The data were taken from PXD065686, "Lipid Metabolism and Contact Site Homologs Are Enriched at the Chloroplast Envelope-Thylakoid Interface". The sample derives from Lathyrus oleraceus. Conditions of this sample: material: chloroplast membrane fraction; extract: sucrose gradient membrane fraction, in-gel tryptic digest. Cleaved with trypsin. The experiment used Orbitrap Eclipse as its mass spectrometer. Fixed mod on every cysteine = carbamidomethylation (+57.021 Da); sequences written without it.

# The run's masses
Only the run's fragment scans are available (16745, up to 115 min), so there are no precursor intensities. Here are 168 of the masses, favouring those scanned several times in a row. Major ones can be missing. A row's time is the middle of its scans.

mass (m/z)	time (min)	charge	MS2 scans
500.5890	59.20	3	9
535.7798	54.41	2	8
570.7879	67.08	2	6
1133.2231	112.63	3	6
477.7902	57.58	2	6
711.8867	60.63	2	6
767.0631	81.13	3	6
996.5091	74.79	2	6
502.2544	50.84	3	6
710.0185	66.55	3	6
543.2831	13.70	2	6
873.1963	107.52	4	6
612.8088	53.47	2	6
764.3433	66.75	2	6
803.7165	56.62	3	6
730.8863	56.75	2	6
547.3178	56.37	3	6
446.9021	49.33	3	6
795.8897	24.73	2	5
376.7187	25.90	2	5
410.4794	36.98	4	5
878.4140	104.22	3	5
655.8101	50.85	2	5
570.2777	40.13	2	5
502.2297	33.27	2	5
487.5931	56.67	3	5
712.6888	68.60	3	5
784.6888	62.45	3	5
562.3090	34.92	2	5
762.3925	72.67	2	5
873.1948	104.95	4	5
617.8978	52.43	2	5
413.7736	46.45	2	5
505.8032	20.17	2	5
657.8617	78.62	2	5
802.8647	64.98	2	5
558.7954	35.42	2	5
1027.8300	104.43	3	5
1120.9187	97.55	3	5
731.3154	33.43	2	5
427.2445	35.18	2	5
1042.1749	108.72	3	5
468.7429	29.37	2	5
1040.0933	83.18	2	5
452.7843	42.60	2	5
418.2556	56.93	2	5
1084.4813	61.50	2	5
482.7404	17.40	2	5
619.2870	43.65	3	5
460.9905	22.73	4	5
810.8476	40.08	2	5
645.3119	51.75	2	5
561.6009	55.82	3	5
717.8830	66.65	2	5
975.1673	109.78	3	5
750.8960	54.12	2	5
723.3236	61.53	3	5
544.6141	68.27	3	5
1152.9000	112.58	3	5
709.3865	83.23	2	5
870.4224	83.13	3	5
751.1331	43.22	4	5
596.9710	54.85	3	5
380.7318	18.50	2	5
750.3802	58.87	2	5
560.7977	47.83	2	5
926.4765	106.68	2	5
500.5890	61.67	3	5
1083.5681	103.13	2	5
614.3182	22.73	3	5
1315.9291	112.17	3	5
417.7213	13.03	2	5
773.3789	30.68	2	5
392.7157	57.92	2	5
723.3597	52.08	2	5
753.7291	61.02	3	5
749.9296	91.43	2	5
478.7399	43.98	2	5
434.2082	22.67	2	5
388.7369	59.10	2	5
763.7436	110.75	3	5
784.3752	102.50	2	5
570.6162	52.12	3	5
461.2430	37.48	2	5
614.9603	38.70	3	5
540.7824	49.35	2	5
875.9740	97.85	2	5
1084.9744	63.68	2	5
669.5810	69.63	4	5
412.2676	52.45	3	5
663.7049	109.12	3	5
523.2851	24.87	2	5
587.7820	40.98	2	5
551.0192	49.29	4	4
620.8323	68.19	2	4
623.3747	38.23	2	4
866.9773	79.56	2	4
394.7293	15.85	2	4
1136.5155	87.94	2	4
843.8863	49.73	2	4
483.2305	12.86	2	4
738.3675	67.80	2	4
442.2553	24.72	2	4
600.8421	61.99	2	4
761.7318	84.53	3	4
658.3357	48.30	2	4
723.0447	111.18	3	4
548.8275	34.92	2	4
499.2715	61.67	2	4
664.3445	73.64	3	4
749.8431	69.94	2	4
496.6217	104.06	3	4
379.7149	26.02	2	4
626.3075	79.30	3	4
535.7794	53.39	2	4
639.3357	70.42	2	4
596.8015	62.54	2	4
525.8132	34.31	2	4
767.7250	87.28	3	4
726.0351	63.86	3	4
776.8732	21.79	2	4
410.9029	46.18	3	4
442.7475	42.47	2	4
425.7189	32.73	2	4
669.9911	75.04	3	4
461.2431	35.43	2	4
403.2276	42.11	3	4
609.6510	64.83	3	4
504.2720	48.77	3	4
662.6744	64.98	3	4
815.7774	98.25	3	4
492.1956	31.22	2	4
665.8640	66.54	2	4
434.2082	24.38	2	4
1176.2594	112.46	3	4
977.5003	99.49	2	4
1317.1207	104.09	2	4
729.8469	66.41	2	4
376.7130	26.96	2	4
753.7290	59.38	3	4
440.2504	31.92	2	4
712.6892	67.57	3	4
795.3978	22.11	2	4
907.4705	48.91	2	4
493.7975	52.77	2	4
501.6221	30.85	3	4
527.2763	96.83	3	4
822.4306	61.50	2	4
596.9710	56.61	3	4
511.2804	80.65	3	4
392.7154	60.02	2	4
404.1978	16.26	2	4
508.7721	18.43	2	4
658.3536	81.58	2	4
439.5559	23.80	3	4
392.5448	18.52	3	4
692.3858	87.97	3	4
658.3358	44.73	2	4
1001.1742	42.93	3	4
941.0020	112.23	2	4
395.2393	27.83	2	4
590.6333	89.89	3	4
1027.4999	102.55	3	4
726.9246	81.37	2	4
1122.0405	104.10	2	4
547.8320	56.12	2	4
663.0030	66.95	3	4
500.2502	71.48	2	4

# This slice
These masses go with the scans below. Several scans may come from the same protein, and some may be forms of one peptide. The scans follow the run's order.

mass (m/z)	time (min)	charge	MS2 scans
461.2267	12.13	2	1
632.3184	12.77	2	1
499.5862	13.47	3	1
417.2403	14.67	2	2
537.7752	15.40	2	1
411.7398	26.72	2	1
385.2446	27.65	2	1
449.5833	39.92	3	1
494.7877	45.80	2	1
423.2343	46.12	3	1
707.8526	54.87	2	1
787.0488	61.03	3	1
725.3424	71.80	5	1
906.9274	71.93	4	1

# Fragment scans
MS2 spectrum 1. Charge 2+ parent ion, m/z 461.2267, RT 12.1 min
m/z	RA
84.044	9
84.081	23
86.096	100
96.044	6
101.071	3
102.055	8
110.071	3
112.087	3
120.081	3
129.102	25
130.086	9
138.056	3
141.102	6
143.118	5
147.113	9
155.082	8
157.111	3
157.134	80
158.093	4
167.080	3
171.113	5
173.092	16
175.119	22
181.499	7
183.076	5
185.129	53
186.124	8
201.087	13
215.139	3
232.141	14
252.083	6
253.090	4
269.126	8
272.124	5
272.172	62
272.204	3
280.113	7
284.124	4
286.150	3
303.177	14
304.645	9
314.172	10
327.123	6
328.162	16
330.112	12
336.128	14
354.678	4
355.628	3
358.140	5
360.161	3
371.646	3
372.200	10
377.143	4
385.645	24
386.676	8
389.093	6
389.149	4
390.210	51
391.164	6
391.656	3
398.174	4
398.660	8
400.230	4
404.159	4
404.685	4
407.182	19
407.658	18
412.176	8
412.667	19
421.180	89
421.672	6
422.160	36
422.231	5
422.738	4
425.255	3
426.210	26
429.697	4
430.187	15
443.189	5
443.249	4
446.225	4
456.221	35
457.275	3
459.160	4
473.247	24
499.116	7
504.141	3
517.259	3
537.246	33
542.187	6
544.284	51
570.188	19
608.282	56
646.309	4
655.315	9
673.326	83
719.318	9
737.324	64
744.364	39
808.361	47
Best hit: LAEAM[Oxidation]SAGR (confident)
Protein: Stress regulated protein (KIW84_030435, A0A9D4XMU2)
Interpreted peaks: [(84.04, "E-H2O immonium"), (86.10, "L/I immonium"), (102.06, "E immonium"), (112.09, "R-NH3 immonium"), (157.13, "a2"), (158.09, "y1-NH3"), (175.12, "y1"), (185.13, "b2"), (232.14, "y2"), (269.13, "y5²⁺"), (272.12, "int. AEA"), (286.15, "y3-NH3"), (303.18, "y3"), (304.65, "y6²⁺"), (314.17, "b3"), (360.16, "y7-H2O²⁺"), (372.20, "y4-H2O"), (390.21, "y4"), (404.69, "y8²⁺"), (473.25, "y5-CH4SO"), (537.25, "y5"), (544.28, "y6-CH4SO"), (608.28, "y6"), (673.33, "y7-CH4SO"), (719.32, "y7-H2O"), (737.32, "y7"), (744.36, "y8-CH4SO"), (808.36, "y8")]

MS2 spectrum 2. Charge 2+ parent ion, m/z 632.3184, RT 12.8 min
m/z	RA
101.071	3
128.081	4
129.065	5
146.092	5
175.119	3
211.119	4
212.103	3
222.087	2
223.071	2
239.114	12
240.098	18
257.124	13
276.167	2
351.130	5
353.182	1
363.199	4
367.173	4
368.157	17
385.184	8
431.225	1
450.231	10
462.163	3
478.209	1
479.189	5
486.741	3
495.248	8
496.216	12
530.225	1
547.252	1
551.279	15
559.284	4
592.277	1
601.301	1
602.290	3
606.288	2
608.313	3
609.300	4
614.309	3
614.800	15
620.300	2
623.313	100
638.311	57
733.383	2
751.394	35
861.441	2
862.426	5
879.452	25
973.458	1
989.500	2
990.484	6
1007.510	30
Best hit: QQQQLSTSSTR (confident)
Protein: Sec-independent protein translocase protein TATC, chloroplastic (TATC, Q94G17)
Interpreted peaks: [(101.07, "a1"), (175.12, "y1"), (239.11, "b2-H2O"), (240.10, "b2-NH3"), (257.12, "b2"), (276.17, "y2"), (363.20, "y3"), (367.17, "b3-H2O"), (368.16, "b3-NH3"), (385.18, "b3"), (431.23, "y8-H2O²⁺"), (450.23, "y4"), (496.22, "b4-NH3"), (551.28, "y5"), (559.28, "y10-H2O²⁺"), (608.31, "b5-H2O"), (609.30, "b5-NH3"), (620.30, "y6-H2O"), (623.31, "precursor-H2O²⁺"), (638.31, "y6"), (733.38, "y7-H2O"), (751.39, "y7"), (861.44, "y8-H2O"), (862.43, "y8-NH3"), (879.45, "y8"), (989.50, "y9-H2O"), (990.48, "y9-NH3"), (1007.51, "y9")]

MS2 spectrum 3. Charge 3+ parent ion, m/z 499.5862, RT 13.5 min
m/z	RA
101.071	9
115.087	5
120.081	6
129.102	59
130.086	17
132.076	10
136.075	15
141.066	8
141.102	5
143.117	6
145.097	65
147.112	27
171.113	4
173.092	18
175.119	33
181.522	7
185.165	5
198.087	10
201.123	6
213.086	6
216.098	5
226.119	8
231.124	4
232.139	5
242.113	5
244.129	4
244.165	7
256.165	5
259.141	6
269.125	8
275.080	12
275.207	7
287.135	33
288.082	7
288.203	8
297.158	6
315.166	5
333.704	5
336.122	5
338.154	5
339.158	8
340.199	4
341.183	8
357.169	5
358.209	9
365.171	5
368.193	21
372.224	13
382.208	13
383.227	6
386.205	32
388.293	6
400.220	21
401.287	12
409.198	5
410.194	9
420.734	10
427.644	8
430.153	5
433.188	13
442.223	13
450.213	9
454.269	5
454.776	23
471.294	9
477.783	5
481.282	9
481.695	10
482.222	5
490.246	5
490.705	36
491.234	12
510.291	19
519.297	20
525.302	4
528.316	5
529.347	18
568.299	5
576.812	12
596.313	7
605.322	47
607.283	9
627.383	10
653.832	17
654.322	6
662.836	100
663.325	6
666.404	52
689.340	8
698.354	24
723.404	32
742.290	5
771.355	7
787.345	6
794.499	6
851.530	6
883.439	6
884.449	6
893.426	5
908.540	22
Best hit: TADGDEGGKHQIIR (confident)
Protein: 23 kDa subunit of oxygen evolving system of photosystem II (KIW84_020509, A0A9D4Y7B5)
Interpreted peaks: [(101.07, "Q immonium"), (145.10, "a2"), (173.09, "b2"), (175.12, "y1"), (288.08, "int. DGD"), (288.20, "y2"), (333.70, "y5²⁺"), (401.29, "y3"), (442.22, "y12³⁺"), (454.78, "y8²⁺"), (510.29, "y9-H2O²⁺"), (519.30, "y9²⁺"), (529.35, "y4"), (568.30, "y10-NH3²⁺"), (576.81, "y10²⁺"), (596.31, "y11-H2O²⁺"), (605.32, "y11²⁺"), (653.83, "y12-H2O²⁺"), (654.32, "y12-NH3²⁺"), (662.84, "y12²⁺"), (666.40, "y5"), (689.34, "y13-H2O²⁺"), (698.35, "y13²⁺"), (794.50, "y6"), (851.53, "y7"), (908.54, "y8")]

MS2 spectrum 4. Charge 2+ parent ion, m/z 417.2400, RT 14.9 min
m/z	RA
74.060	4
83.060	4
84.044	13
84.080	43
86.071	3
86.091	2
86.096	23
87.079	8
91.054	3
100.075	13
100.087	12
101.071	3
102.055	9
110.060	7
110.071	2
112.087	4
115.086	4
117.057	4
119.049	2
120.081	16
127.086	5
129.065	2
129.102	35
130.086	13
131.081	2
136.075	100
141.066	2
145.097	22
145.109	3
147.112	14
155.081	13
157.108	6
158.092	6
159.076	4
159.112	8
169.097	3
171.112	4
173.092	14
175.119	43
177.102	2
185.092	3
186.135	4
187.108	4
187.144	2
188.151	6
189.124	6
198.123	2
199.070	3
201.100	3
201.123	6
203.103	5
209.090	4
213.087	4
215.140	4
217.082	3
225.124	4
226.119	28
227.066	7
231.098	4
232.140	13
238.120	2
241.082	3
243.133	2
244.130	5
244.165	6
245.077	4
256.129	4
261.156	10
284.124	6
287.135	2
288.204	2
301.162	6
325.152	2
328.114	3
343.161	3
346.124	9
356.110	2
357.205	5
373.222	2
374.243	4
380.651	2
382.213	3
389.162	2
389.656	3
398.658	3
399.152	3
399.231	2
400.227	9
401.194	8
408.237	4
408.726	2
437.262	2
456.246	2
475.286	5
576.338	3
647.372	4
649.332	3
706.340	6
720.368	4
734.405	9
Best hit: VSATTLNK (probable)
Protein: Stress regulated protein (KIW84_030435, A0A9D4XMU2)
Interpreted peaks: [(74.06, "T immonium"), (84.08, "K-NH3 immonium"), (86.10, "L/I immonium"), (129.10, "y1-H2O"), (130.09, "y1-NH3"), (147.11, "y1"), (159.11, "a2"), (169.10, "b2-H2O"), (187.11, "b2"), (244.13, "y2-NH3"), (261.16, "y2"), (374.24, "y3"), (408.24, "precursor-H2O²⁺"), (408.73, "precursor-NH3²⁺"), (475.29, "y4"), (576.34, "y5"), (647.37, "y6"), (734.41, "y7")]

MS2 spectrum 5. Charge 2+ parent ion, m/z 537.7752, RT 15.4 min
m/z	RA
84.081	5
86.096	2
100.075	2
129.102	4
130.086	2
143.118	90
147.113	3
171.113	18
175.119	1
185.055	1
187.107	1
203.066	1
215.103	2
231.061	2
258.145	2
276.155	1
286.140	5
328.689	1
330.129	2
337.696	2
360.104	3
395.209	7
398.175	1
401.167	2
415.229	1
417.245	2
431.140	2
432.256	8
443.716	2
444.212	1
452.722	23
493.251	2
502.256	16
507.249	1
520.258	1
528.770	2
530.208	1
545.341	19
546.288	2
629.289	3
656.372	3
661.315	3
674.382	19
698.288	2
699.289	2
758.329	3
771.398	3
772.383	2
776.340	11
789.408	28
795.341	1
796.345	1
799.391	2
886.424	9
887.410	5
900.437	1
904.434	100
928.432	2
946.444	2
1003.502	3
Best hit: AVDDEIREK (confident)
Protein: Sec-independent protein translocase protein TATC, chloroplastic (TATC, Q94G17)
Interpreted peaks: [(84.08, "K-NH3 immonium"), (86.10, "L/I immonium"), (129.10, "y1-H2O"), (130.09, "y1-NH3"), (143.12, "a2"), (147.11, "y1"), (171.11, "b2"), (187.11, "int. VD-CO"), (203.07, "int. DD-CO"), (215.10, "int. VD"), (231.06, "int. DD"), (258.15, "a3"), (276.16, "y2"), (286.14, "b3"), (328.69, "y5-H2O²⁺"), (330.13, "int. VDD"), (337.70, "y5²⁺"), (360.10, "int. DDE"), (395.21, "y6²⁺"), (401.17, "b4"), (415.23, "y3-NH3"), (432.26, "y3"), (443.72, "y7-H2O²⁺"), (444.21, "y7-NH3²⁺"), (452.72, "y7²⁺"), (493.25, "y8-H2O²⁺"), (502.26, "y8²⁺"), (528.77, "precursor-H2O²⁺"), (530.21, "b5"), (545.34, "y4"), (656.37, "y5-H2O"), (674.38, "y5"), (771.40, "y6-H2O"), (772.38, "y6-NH3"), (789.41, "y6"), (799.39, "b7"), (886.42, "y7-H2O"), (887.41, "y7-NH3"), (900.44, "a8"), (904.43, "y7"), (928.43, "b8"), (1003.50, "y8")]

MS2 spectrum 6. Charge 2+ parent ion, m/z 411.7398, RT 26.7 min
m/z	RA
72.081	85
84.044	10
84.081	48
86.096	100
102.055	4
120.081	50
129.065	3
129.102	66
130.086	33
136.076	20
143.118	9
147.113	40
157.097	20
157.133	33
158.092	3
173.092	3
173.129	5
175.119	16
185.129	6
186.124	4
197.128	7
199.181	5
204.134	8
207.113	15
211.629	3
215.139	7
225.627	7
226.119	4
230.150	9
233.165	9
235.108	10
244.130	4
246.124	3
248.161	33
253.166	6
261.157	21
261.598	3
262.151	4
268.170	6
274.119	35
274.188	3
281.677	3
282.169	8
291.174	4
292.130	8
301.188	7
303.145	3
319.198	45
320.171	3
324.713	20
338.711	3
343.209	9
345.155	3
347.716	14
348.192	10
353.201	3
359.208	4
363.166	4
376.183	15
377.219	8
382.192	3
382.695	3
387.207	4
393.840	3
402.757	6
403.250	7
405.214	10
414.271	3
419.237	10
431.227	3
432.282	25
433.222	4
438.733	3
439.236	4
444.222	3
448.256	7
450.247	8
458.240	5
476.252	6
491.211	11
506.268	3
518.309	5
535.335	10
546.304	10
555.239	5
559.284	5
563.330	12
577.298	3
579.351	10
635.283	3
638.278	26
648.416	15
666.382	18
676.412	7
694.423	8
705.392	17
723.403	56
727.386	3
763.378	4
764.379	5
Best hit: VGSFIATK (confident)
Protein: Smr domain-containing protein (KIW84_042401, A0A9D4XCW5)
Interpreted peaks: [(72.08, "V immonium"), (84.08, "K-NH3 immonium"), (86.10, "L/I immonium"), (120.08, "F immonium"), (129.10, "a2"), (130.09, "y1-NH3"), (147.11, "y1"), (157.10, "b2"), (157.13, "int. IA-CO"), (173.09, "int. AT"), (185.13, "int. IA"), (207.11, "int. SF-CO"), (226.12, "b3-H2O"), (230.15, "y2-H2O"), (235.11, "int. SF"), (244.13, "b3"), (248.16, "y2"), (274.12, "int. GSF-H2O"), (292.13, "int. GSF"), (301.19, "y3-H2O"), (319.20, "y3"), (348.19, "int. SFI"), (353.20, "y7-H2O²⁺"), (405.21, "int. GSFI"), (414.27, "y4-H2O"), (432.28, "y4"), (579.35, "y5"), (666.38, "y6"), (705.39, "y7-H2O"), (723.40, "y7")]

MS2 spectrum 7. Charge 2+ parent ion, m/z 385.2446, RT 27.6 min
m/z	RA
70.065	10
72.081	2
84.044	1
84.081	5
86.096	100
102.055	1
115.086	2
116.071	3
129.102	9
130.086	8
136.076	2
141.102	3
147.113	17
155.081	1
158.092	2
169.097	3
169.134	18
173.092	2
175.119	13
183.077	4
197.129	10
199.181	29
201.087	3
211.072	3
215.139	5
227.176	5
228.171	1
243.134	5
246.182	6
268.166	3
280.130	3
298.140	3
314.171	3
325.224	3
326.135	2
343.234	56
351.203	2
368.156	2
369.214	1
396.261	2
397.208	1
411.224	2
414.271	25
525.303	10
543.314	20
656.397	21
Best hit: ILEAPVK (confident)
Protein: Sec-independent protein translocase protein TATC, chloroplastic (TATC, Q94G17)
Interpreted peaks: [(70.07, "P immonium"), (72.08, "V immonium"), (84.04, "E-H2O immonium"), (84.08, "K-NH3 immonium"), (86.10, "L/I immonium"), (102.06, "E immonium"), (129.10, "y1-H2O"), (130.09, "y1-NH3"), (141.10, "int. AP-CO"), (147.11, "y1"), (169.10, "int. AP"), (169.13, "int. PV-CO"), (173.09, "int. EA-CO"), (183.08, "int. EA-H2O"), (197.13, "int. PV"), (199.18, "a2"), (201.09, "int. EA"), (215.14, "int. LE-CO"), (227.18, "b2"), (228.17, "y2-H2O"), (243.13, "int. LE"), (246.18, "y2"), (268.17, "int. APV"), (280.13, "int. EAP-H2O"), (298.14, "int. EAP"), (314.17, "int. LEA"), (325.22, "y3-H2O"), (343.23, "y3"), (396.26, "y4-H2O"), (397.21, "int. EAPV"), (411.22, "int. LEAP"), (414.27, "y4"), (525.30, "y5-H2O"), (543.31, "y5"), (656.40, "y6")]

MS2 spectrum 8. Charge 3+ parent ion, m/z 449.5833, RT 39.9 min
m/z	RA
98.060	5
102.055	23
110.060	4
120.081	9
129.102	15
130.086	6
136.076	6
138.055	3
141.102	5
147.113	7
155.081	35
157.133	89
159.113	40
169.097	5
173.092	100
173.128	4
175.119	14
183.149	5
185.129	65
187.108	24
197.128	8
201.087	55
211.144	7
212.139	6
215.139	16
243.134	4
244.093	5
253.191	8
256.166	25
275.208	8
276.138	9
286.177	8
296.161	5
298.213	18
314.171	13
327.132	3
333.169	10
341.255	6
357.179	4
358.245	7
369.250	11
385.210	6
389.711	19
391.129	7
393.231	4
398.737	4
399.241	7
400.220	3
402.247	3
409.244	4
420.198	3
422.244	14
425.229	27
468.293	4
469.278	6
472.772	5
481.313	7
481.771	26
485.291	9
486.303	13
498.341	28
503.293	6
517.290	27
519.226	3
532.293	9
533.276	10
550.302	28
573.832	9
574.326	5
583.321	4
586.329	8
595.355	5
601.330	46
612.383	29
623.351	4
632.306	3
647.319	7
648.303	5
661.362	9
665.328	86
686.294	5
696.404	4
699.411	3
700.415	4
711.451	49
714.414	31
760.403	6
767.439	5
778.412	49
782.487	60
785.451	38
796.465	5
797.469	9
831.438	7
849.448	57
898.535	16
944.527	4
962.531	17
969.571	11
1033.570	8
Best hit: not identified

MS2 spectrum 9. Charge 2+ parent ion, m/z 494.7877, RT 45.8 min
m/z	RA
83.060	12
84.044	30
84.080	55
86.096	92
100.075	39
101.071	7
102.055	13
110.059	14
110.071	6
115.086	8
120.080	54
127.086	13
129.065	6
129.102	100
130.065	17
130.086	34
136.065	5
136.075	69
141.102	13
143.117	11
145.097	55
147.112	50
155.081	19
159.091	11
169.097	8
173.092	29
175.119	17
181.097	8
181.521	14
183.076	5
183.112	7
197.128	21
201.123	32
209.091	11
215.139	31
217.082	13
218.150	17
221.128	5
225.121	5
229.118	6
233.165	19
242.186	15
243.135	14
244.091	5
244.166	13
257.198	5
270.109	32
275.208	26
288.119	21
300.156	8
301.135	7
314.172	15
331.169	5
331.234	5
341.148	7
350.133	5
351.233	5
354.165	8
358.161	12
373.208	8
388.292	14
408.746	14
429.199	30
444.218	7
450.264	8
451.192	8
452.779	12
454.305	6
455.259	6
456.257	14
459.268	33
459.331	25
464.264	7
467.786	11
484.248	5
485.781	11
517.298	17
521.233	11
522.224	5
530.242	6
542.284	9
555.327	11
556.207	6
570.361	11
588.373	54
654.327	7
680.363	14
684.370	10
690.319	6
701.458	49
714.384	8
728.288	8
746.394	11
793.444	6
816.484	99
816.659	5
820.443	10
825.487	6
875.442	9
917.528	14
Best hit: ASEIEALKK (confident)
Protein: WEB family protein (KIW84_020173, A0A9D4Y8Y1)
Interpreted peaks: [(84.04, "E-H2O immonium"), (84.08, "K-NH3 immonium"), (86.10, "L/I immonium"), (102.06, "E immonium"), (129.10, "y1-H2O"), (130.09, "y1-NH3"), (147.11, "y1"), (257.20, "y2-H2O"), (270.11, "b3-H2O"), (275.21, "y2"), (288.12, "b3"), (314.17, "int. IEA"), (351.23, "y6²⁺"), (388.29, "y3"), (450.26, "y8-H2O²⁺"), (459.27, "y8²⁺"), (459.33, "y4"), (485.78, "precursor-H2O²⁺"), (530.24, "b5"), (570.36, "y5-H2O"), (588.37, "y5"), (701.46, "y6"), (917.53, "y8")]

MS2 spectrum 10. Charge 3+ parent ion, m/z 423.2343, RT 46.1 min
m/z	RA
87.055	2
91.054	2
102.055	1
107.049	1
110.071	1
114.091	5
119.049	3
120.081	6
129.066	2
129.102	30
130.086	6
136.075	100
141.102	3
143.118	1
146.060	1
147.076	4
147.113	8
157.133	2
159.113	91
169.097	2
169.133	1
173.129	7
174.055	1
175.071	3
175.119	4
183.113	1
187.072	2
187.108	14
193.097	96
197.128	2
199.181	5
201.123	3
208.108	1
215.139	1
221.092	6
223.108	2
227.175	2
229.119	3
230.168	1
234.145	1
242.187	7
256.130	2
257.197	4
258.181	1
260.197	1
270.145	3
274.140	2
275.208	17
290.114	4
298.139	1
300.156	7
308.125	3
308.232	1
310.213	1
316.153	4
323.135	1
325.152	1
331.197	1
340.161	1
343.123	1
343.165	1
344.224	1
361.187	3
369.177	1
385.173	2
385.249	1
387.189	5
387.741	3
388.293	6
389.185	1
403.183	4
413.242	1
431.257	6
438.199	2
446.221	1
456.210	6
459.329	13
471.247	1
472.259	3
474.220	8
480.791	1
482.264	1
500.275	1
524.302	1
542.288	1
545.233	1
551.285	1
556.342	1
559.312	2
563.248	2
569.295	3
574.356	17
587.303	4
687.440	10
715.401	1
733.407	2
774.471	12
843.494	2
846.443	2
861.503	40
Best hit: GYSVSSLDALKK (confident)
Protein: Stress regulated protein (KIW84_030435, A0A9D4XMU2)
Interpreted peaks: [(129.10, "y1-H2O"), (130.09, "y1-NH3"), (136.08, "Y immonium"), (147.08, "int. SS-CO"), (147.11, "y1"), (159.11, "int. SV-CO"), (169.10, "int. SV-H2O"), (173.13, "int. SL-CO"), (175.07, "int. SS"), (183.11, "int. SL-H2O"), (187.07, "int. DA"), (187.11, "int. SV"), (193.10, "a2"), (201.12, "int. SL"), (221.09, "b2"), (229.12, "int. LD"), (230.17, "y4²⁺"), (242.19, "int. LK"), (256.13, "int. SVS-H2O"), (257.20, "y2-H2O"), (258.18, "y2-NH3"), (274.14, "int. SVS"), (275.21, "y2"), (290.11, "b3-H2O"), (298.14, "int. SLD-H2O"), (300.16, "int. LDA"), (308.13, "b3"), (316.15, "int. SLD"), (344.22, "y6²⁺"), (387.19, "int. SLDA"), (387.74, "y7²⁺"), (388.29, "y3"), (389.19, "b4-H2O"), (403.18, "int. SSLD"), (413.24, "int. LDAL"), (431.26, "y8²⁺"), (459.33, "y4"), (480.79, "y9²⁺"), (524.30, "y10²⁺"), (556.34, "y5-H2O"), (563.25, "b6-H2O"), (574.36, "y5"), (687.44, "y6"), (774.47, "y7"), (843.49, "y8-H2O"), (861.50, "y8")]

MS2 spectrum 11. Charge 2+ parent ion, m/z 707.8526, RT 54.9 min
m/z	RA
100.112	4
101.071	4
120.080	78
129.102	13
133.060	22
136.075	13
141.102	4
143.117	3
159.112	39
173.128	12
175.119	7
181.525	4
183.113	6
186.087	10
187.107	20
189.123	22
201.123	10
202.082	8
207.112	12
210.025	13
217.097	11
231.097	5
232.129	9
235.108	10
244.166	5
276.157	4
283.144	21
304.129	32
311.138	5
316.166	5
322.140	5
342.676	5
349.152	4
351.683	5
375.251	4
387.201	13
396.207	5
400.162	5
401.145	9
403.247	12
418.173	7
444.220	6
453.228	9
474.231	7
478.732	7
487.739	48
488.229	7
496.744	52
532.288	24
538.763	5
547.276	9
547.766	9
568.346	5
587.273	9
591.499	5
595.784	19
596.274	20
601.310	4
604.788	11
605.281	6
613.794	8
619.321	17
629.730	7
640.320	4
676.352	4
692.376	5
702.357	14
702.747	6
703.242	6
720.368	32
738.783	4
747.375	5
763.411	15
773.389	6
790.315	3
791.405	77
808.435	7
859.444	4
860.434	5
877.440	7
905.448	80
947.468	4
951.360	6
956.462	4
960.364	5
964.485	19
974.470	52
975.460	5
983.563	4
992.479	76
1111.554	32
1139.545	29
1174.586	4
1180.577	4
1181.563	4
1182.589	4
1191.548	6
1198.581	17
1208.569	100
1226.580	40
Best hit: RFVESTANSFSVA (confident)
Protein: 23 kDa subunit of oxygen evolving system of photosystem II (KIW84_020509, A0A9D4Y7B5)
Interpreted peaks: [(120.08, "F immonium"), (159.11, "int. SV-CO"), (186.09, "int. AN"), (187.11, "int. SV"), (189.12, "y2"), (202.08, "int. NS"), (207.11, "int. SF-CO"), (217.10, "int. SF-H2O"), (235.11, "int. SF"), (276.16, "y3"), (304.13, "int. SFS-H2O"), (322.14, "int. SFS"), (349.15, "int. NSF"), (351.68, "b6-H2O²⁺"), (375.25, "a3"), (387.20, "b7-H2O²⁺"), (396.21, "b7²⁺"), (403.25, "b3"), (444.22, "b8-H2O²⁺"), (453.23, "b8²⁺"), (487.74, "b9-H2O²⁺"), (488.23, "b9-NH3²⁺"), (496.74, "b9²⁺"), (532.29, "b4"), (601.31, "b5-H2O"), (604.79, "b11-H2O²⁺"), (605.28, "b11-NH3²⁺"), (613.79, "b11²⁺"), (619.32, "b5"), (692.38, "a6"), (702.36, "b6-H2O"), (720.37, "b6"), (763.41, "a7"), (773.39, "b7-H2O"), (791.41, "b7"), (905.45, "b8"), (964.49, "a9"), (974.47, "b9-H2O"), (975.46, "b9-NH3"), (992.48, "b9"), (1111.55, "a10"), (1139.55, "b10"), (1198.58, "a11"), (1208.57, "b11-H2O"), (1226.58, "b11")]

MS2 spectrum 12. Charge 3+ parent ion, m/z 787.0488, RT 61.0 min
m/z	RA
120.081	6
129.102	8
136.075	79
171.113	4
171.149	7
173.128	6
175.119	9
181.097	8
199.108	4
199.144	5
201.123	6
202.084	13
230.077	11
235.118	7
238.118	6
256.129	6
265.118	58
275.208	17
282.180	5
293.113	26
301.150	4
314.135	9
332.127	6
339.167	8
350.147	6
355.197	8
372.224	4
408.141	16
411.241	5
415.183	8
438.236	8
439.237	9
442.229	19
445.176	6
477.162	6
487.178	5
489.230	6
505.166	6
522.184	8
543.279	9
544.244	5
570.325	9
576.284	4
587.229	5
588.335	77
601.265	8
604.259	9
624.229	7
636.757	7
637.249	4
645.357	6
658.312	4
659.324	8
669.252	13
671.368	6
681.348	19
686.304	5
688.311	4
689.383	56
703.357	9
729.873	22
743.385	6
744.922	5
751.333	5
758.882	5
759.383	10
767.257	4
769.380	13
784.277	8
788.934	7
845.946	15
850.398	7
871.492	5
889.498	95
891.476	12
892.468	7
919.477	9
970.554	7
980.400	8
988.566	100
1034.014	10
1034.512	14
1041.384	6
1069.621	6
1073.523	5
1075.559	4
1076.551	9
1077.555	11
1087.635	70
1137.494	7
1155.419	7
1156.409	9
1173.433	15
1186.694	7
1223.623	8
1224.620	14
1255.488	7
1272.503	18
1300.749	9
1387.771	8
Best hit: YEDNFDSTSNVVVTVTPTDKK (confident)
Protein: 23 kDa subunit of oxygen evolving system of photosystem II (KIW84_020509, A0A9D4Y7B5)
Interpreted peaks: [(120.08, "F immonium"), (129.10, "y1-H2O"), (136.08, "Y immonium"), (171.11, "int. TP-CO"), (171.15, "int. VV-CO"), (173.13, "int. VT-CO"), (181.10, "int. TP-H2O"), (199.11, "int. TP"), (199.14, "int. VV"), (201.12, "int. VT"), (202.08, "int. SN"), (230.08, "int. DN"), (265.12, "a2"), (275.21, "y2"), (293.11, "b2"), (301.15, "int. SNV"), (314.14, "int. PTD"), (372.22, "y3-H2O"), (408.14, "b3"), (415.18, "int. TPTD"), (442.23, "int. PTDK"), (522.18, "b4"), (570.33, "y5-H2O"), (588.34, "y5"), (669.25, "b5"), (671.37, "y6-H2O"), (689.38, "y6"), (744.92, "y14²⁺"), (767.26, "b6-NH3"), (784.28, "b6"), (845.95, "y16²⁺"), (871.49, "y8-H2O"), (889.50, "y8"), (919.48, "y17²⁺"), (970.55, "y9-H2O"), (988.57, "y9"), (1034.01, "y19²⁺"), (1034.51, "y19²⁺ isotope"), (1041.38, "b9-H2O"), (1069.62, "y10-H2O"), (1087.64, "y10"), (1155.42, "b10-H2O"), (1156.41, "b10-NH3"), (1173.43, "b10"), (1186.69, "y11"), (1272.50, "b11"), (1300.75, "y12"), (1387.77, "y13")]

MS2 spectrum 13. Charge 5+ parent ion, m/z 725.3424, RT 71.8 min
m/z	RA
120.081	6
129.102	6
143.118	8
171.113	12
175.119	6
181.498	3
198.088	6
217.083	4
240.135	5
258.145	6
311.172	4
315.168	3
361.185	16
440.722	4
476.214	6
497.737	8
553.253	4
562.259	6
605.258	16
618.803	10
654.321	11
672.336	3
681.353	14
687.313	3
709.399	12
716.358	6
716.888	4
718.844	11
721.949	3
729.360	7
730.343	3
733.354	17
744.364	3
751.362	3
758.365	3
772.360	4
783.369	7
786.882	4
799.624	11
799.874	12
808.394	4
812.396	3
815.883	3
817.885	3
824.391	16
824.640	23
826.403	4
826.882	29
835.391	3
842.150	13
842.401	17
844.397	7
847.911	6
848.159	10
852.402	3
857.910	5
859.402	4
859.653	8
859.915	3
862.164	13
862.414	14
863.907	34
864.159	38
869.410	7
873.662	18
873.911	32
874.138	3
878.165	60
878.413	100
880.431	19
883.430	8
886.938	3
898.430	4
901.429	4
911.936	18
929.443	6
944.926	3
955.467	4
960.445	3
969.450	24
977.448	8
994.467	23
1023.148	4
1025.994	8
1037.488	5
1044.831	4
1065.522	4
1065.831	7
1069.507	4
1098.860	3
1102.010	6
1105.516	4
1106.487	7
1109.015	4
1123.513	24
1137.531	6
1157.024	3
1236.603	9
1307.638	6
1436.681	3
Best hit: LGSAVEERPENKDM[Oxidation]IDGISEEALENFKEDGER (confident)
Protein: Sec-independent protein translocase protein TATC, chloroplastic (TATC, Q94G17)
Interpreted peaks: [(120.08, "F immonium"), (143.12, "a2"), (171.11, "b2"), (175.12, "y1"), (240.14, "b3-H2O"), (258.15, "b3"), (311.17, "b4-H2O"), (315.17, "int. GSAV"), (361.19, "y3"), (440.72, "y7²⁺"), (476.21, "y4"), (497.74, "y8²⁺"), (553.25, "y9-H2O²⁺"), (562.26, "y9²⁺"), (605.26, "y5"), (618.80, "y10²⁺"), (654.32, "y11²⁺"), (718.84, "y12²⁺"), (721.95, "precursor-NH3⁵⁺"), (733.35, "y6"), (783.37, "y13²⁺"), (786.88, "b14²⁺"), (817.89, "y14-H2O²⁺"), (826.88, "y14²⁺"), (852.40, "y22³⁺"), (862.41, "y7-H2O"), (880.43, "y7"), (883.43, "y15²⁺"), (911.94, "y16²⁺"), (929.44, "b17²⁺"), (960.45, "y17-H2O²⁺"), (969.45, "y17²⁺"), (977.45, "y8-NH3"), (994.47, "y8"), (1025.99, "y18²⁺"), (1065.83, "y27³⁺"), (1098.86, "y28³⁺"), (1105.52, "y9-H2O"), (1106.49, "y9-NH3"), (1123.51, "y9"), (1157.02, "y20²⁺"), (1236.60, "y10"), (1307.64, "y11"), (1436.68, "y12")]

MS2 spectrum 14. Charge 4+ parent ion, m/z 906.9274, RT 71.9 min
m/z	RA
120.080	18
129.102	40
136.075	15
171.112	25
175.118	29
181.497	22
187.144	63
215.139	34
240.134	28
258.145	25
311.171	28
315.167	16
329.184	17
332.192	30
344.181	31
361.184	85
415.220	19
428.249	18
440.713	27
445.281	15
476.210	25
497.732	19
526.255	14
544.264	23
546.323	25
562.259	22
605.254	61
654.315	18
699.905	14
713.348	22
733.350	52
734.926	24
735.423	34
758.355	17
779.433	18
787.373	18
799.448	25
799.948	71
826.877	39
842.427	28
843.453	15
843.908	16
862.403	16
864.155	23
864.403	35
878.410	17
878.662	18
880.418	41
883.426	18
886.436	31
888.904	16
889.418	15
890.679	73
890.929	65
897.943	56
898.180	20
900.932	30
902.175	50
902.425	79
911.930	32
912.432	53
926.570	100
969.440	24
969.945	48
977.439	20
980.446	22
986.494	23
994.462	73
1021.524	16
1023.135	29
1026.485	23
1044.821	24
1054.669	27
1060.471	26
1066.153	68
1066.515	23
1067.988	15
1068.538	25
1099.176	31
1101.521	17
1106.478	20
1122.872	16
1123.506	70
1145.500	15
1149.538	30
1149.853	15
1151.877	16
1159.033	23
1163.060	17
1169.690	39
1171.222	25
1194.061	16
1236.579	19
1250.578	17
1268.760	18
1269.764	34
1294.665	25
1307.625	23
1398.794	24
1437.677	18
Best hit: LGSAVEERPENKDM[Oxidation]IDGISEEALENFKEDGER via the M+2 peak (confident)
Protein: Sec-independent protein translocase protein TATC, chloroplastic (TATC, Q94G17)
Interpreted peaks: [(120.08, "F immonium"), (171.11, "b2"), (175.12, "y1"), (240.13, "b3-H2O"), (258.15, "b3"), (311.17, "b4-H2O"), (315.17, "int. GSAV"), (329.18, "b4"), (361.18, "y3"), (428.25, "b5"), (440.71, "y7²⁺"), (476.21, "y4"), (497.73, "y8²⁺"), (526.26, "b10-NH3²⁺"), (562.26, "y9²⁺"), (605.25, "y5"), (654.32, "y11²⁺"), (713.35, "b13²⁺"), (733.35, "y6"), (826.88, "y14²⁺"), (842.43, "b8"), (862.40, "y7-H2O"), (880.42, "y7"), (883.43, "y15²⁺"), (900.93, "b16²⁺"), (902.18, "precursor-NH3⁴⁺"), (902.43, "precursor-NH3⁴⁺ isotope"), (911.93, "y16²⁺"), (912.43, "y16²⁺ isotope"), (969.44, "y17²⁺"), (969.95, "y17²⁺ isotope"), (977.44, "y8-NH3"), (994.46, "y8"), (1068.54, "b10"), (1106.48, "y9-NH3"), (1123.51, "y9"), (1149.54, "b21-H2O²⁺"), (1194.06, "b22²⁺"), (1236.58, "y10"), (1307.63, "y11")]

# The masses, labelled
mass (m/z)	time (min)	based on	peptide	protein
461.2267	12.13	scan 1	LAEAM[Oxidation]SAGR	Stress regulated protein (A0A9D4XMU2)
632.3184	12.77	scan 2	QQQQLSTSSTR	TATC
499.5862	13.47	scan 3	TADGDEGGKHQIIR	23 kDa subunit of oxygen evolving system of photosystem II (A0A9D4Y7B5)
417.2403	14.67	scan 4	VSATTLNK	Stress regulated protein (A0A9D4XMU2)
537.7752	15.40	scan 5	AVDDEIREK	TATC
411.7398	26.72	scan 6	VGSFIATK	Smr domain-containing protein (A0A9D4XCW5)
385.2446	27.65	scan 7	ILEAPVK	TATC
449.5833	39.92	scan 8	unknown	-
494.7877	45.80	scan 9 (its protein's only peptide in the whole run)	ASEIEALKK	WEB family protein (A0A9D4Y8Y1) (rests on one peptide)
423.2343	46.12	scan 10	GYSVSSLDALKK	Stress regulated protein (A0A9D4XMU2)
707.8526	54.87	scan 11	RFVESTANSFSVA	23 kDa subunit of oxygen evolving system of photosystem II (A0A9D4Y7B5)
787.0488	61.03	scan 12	YEDNFDSTSNVVVTVTPTDKK	23 kDa subunit of oxygen evolving system of photosystem II (A0A9D4Y7B5)
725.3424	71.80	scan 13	LGSAVEERPENKDM[Oxidation]IDGISEEALENFKEDGER	TATC
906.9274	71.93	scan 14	LGSAVEERPENKDM[Oxidation]IDGISEEALENFKEDGER via the M+2 peak	TATC

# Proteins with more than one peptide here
- Scans 1, 4 and 10: 3 peptides of Stress regulated protein (KIW84_030435, A0A9D4XMU2). These scans cover residues 204-215, 241-248 and 316-324 of its 342 residues.
- Scans 2, 5, 7, 13 and 14: 4 peptides of Sec-independent protein translocase protein TATC, chloroplastic (TATC, Q94G17). These scans cover residues 53-104 and 161-167 of its 353 residues.
- Scans 3, 11 and 12: 3 peptides of 23 kDa subunit of oxygen evolving system of photosystem II (KIW84_020509, A0A9D4Y7B5). These scans cover residues 133-153, 219-232 and 258-270 of its 270 residues.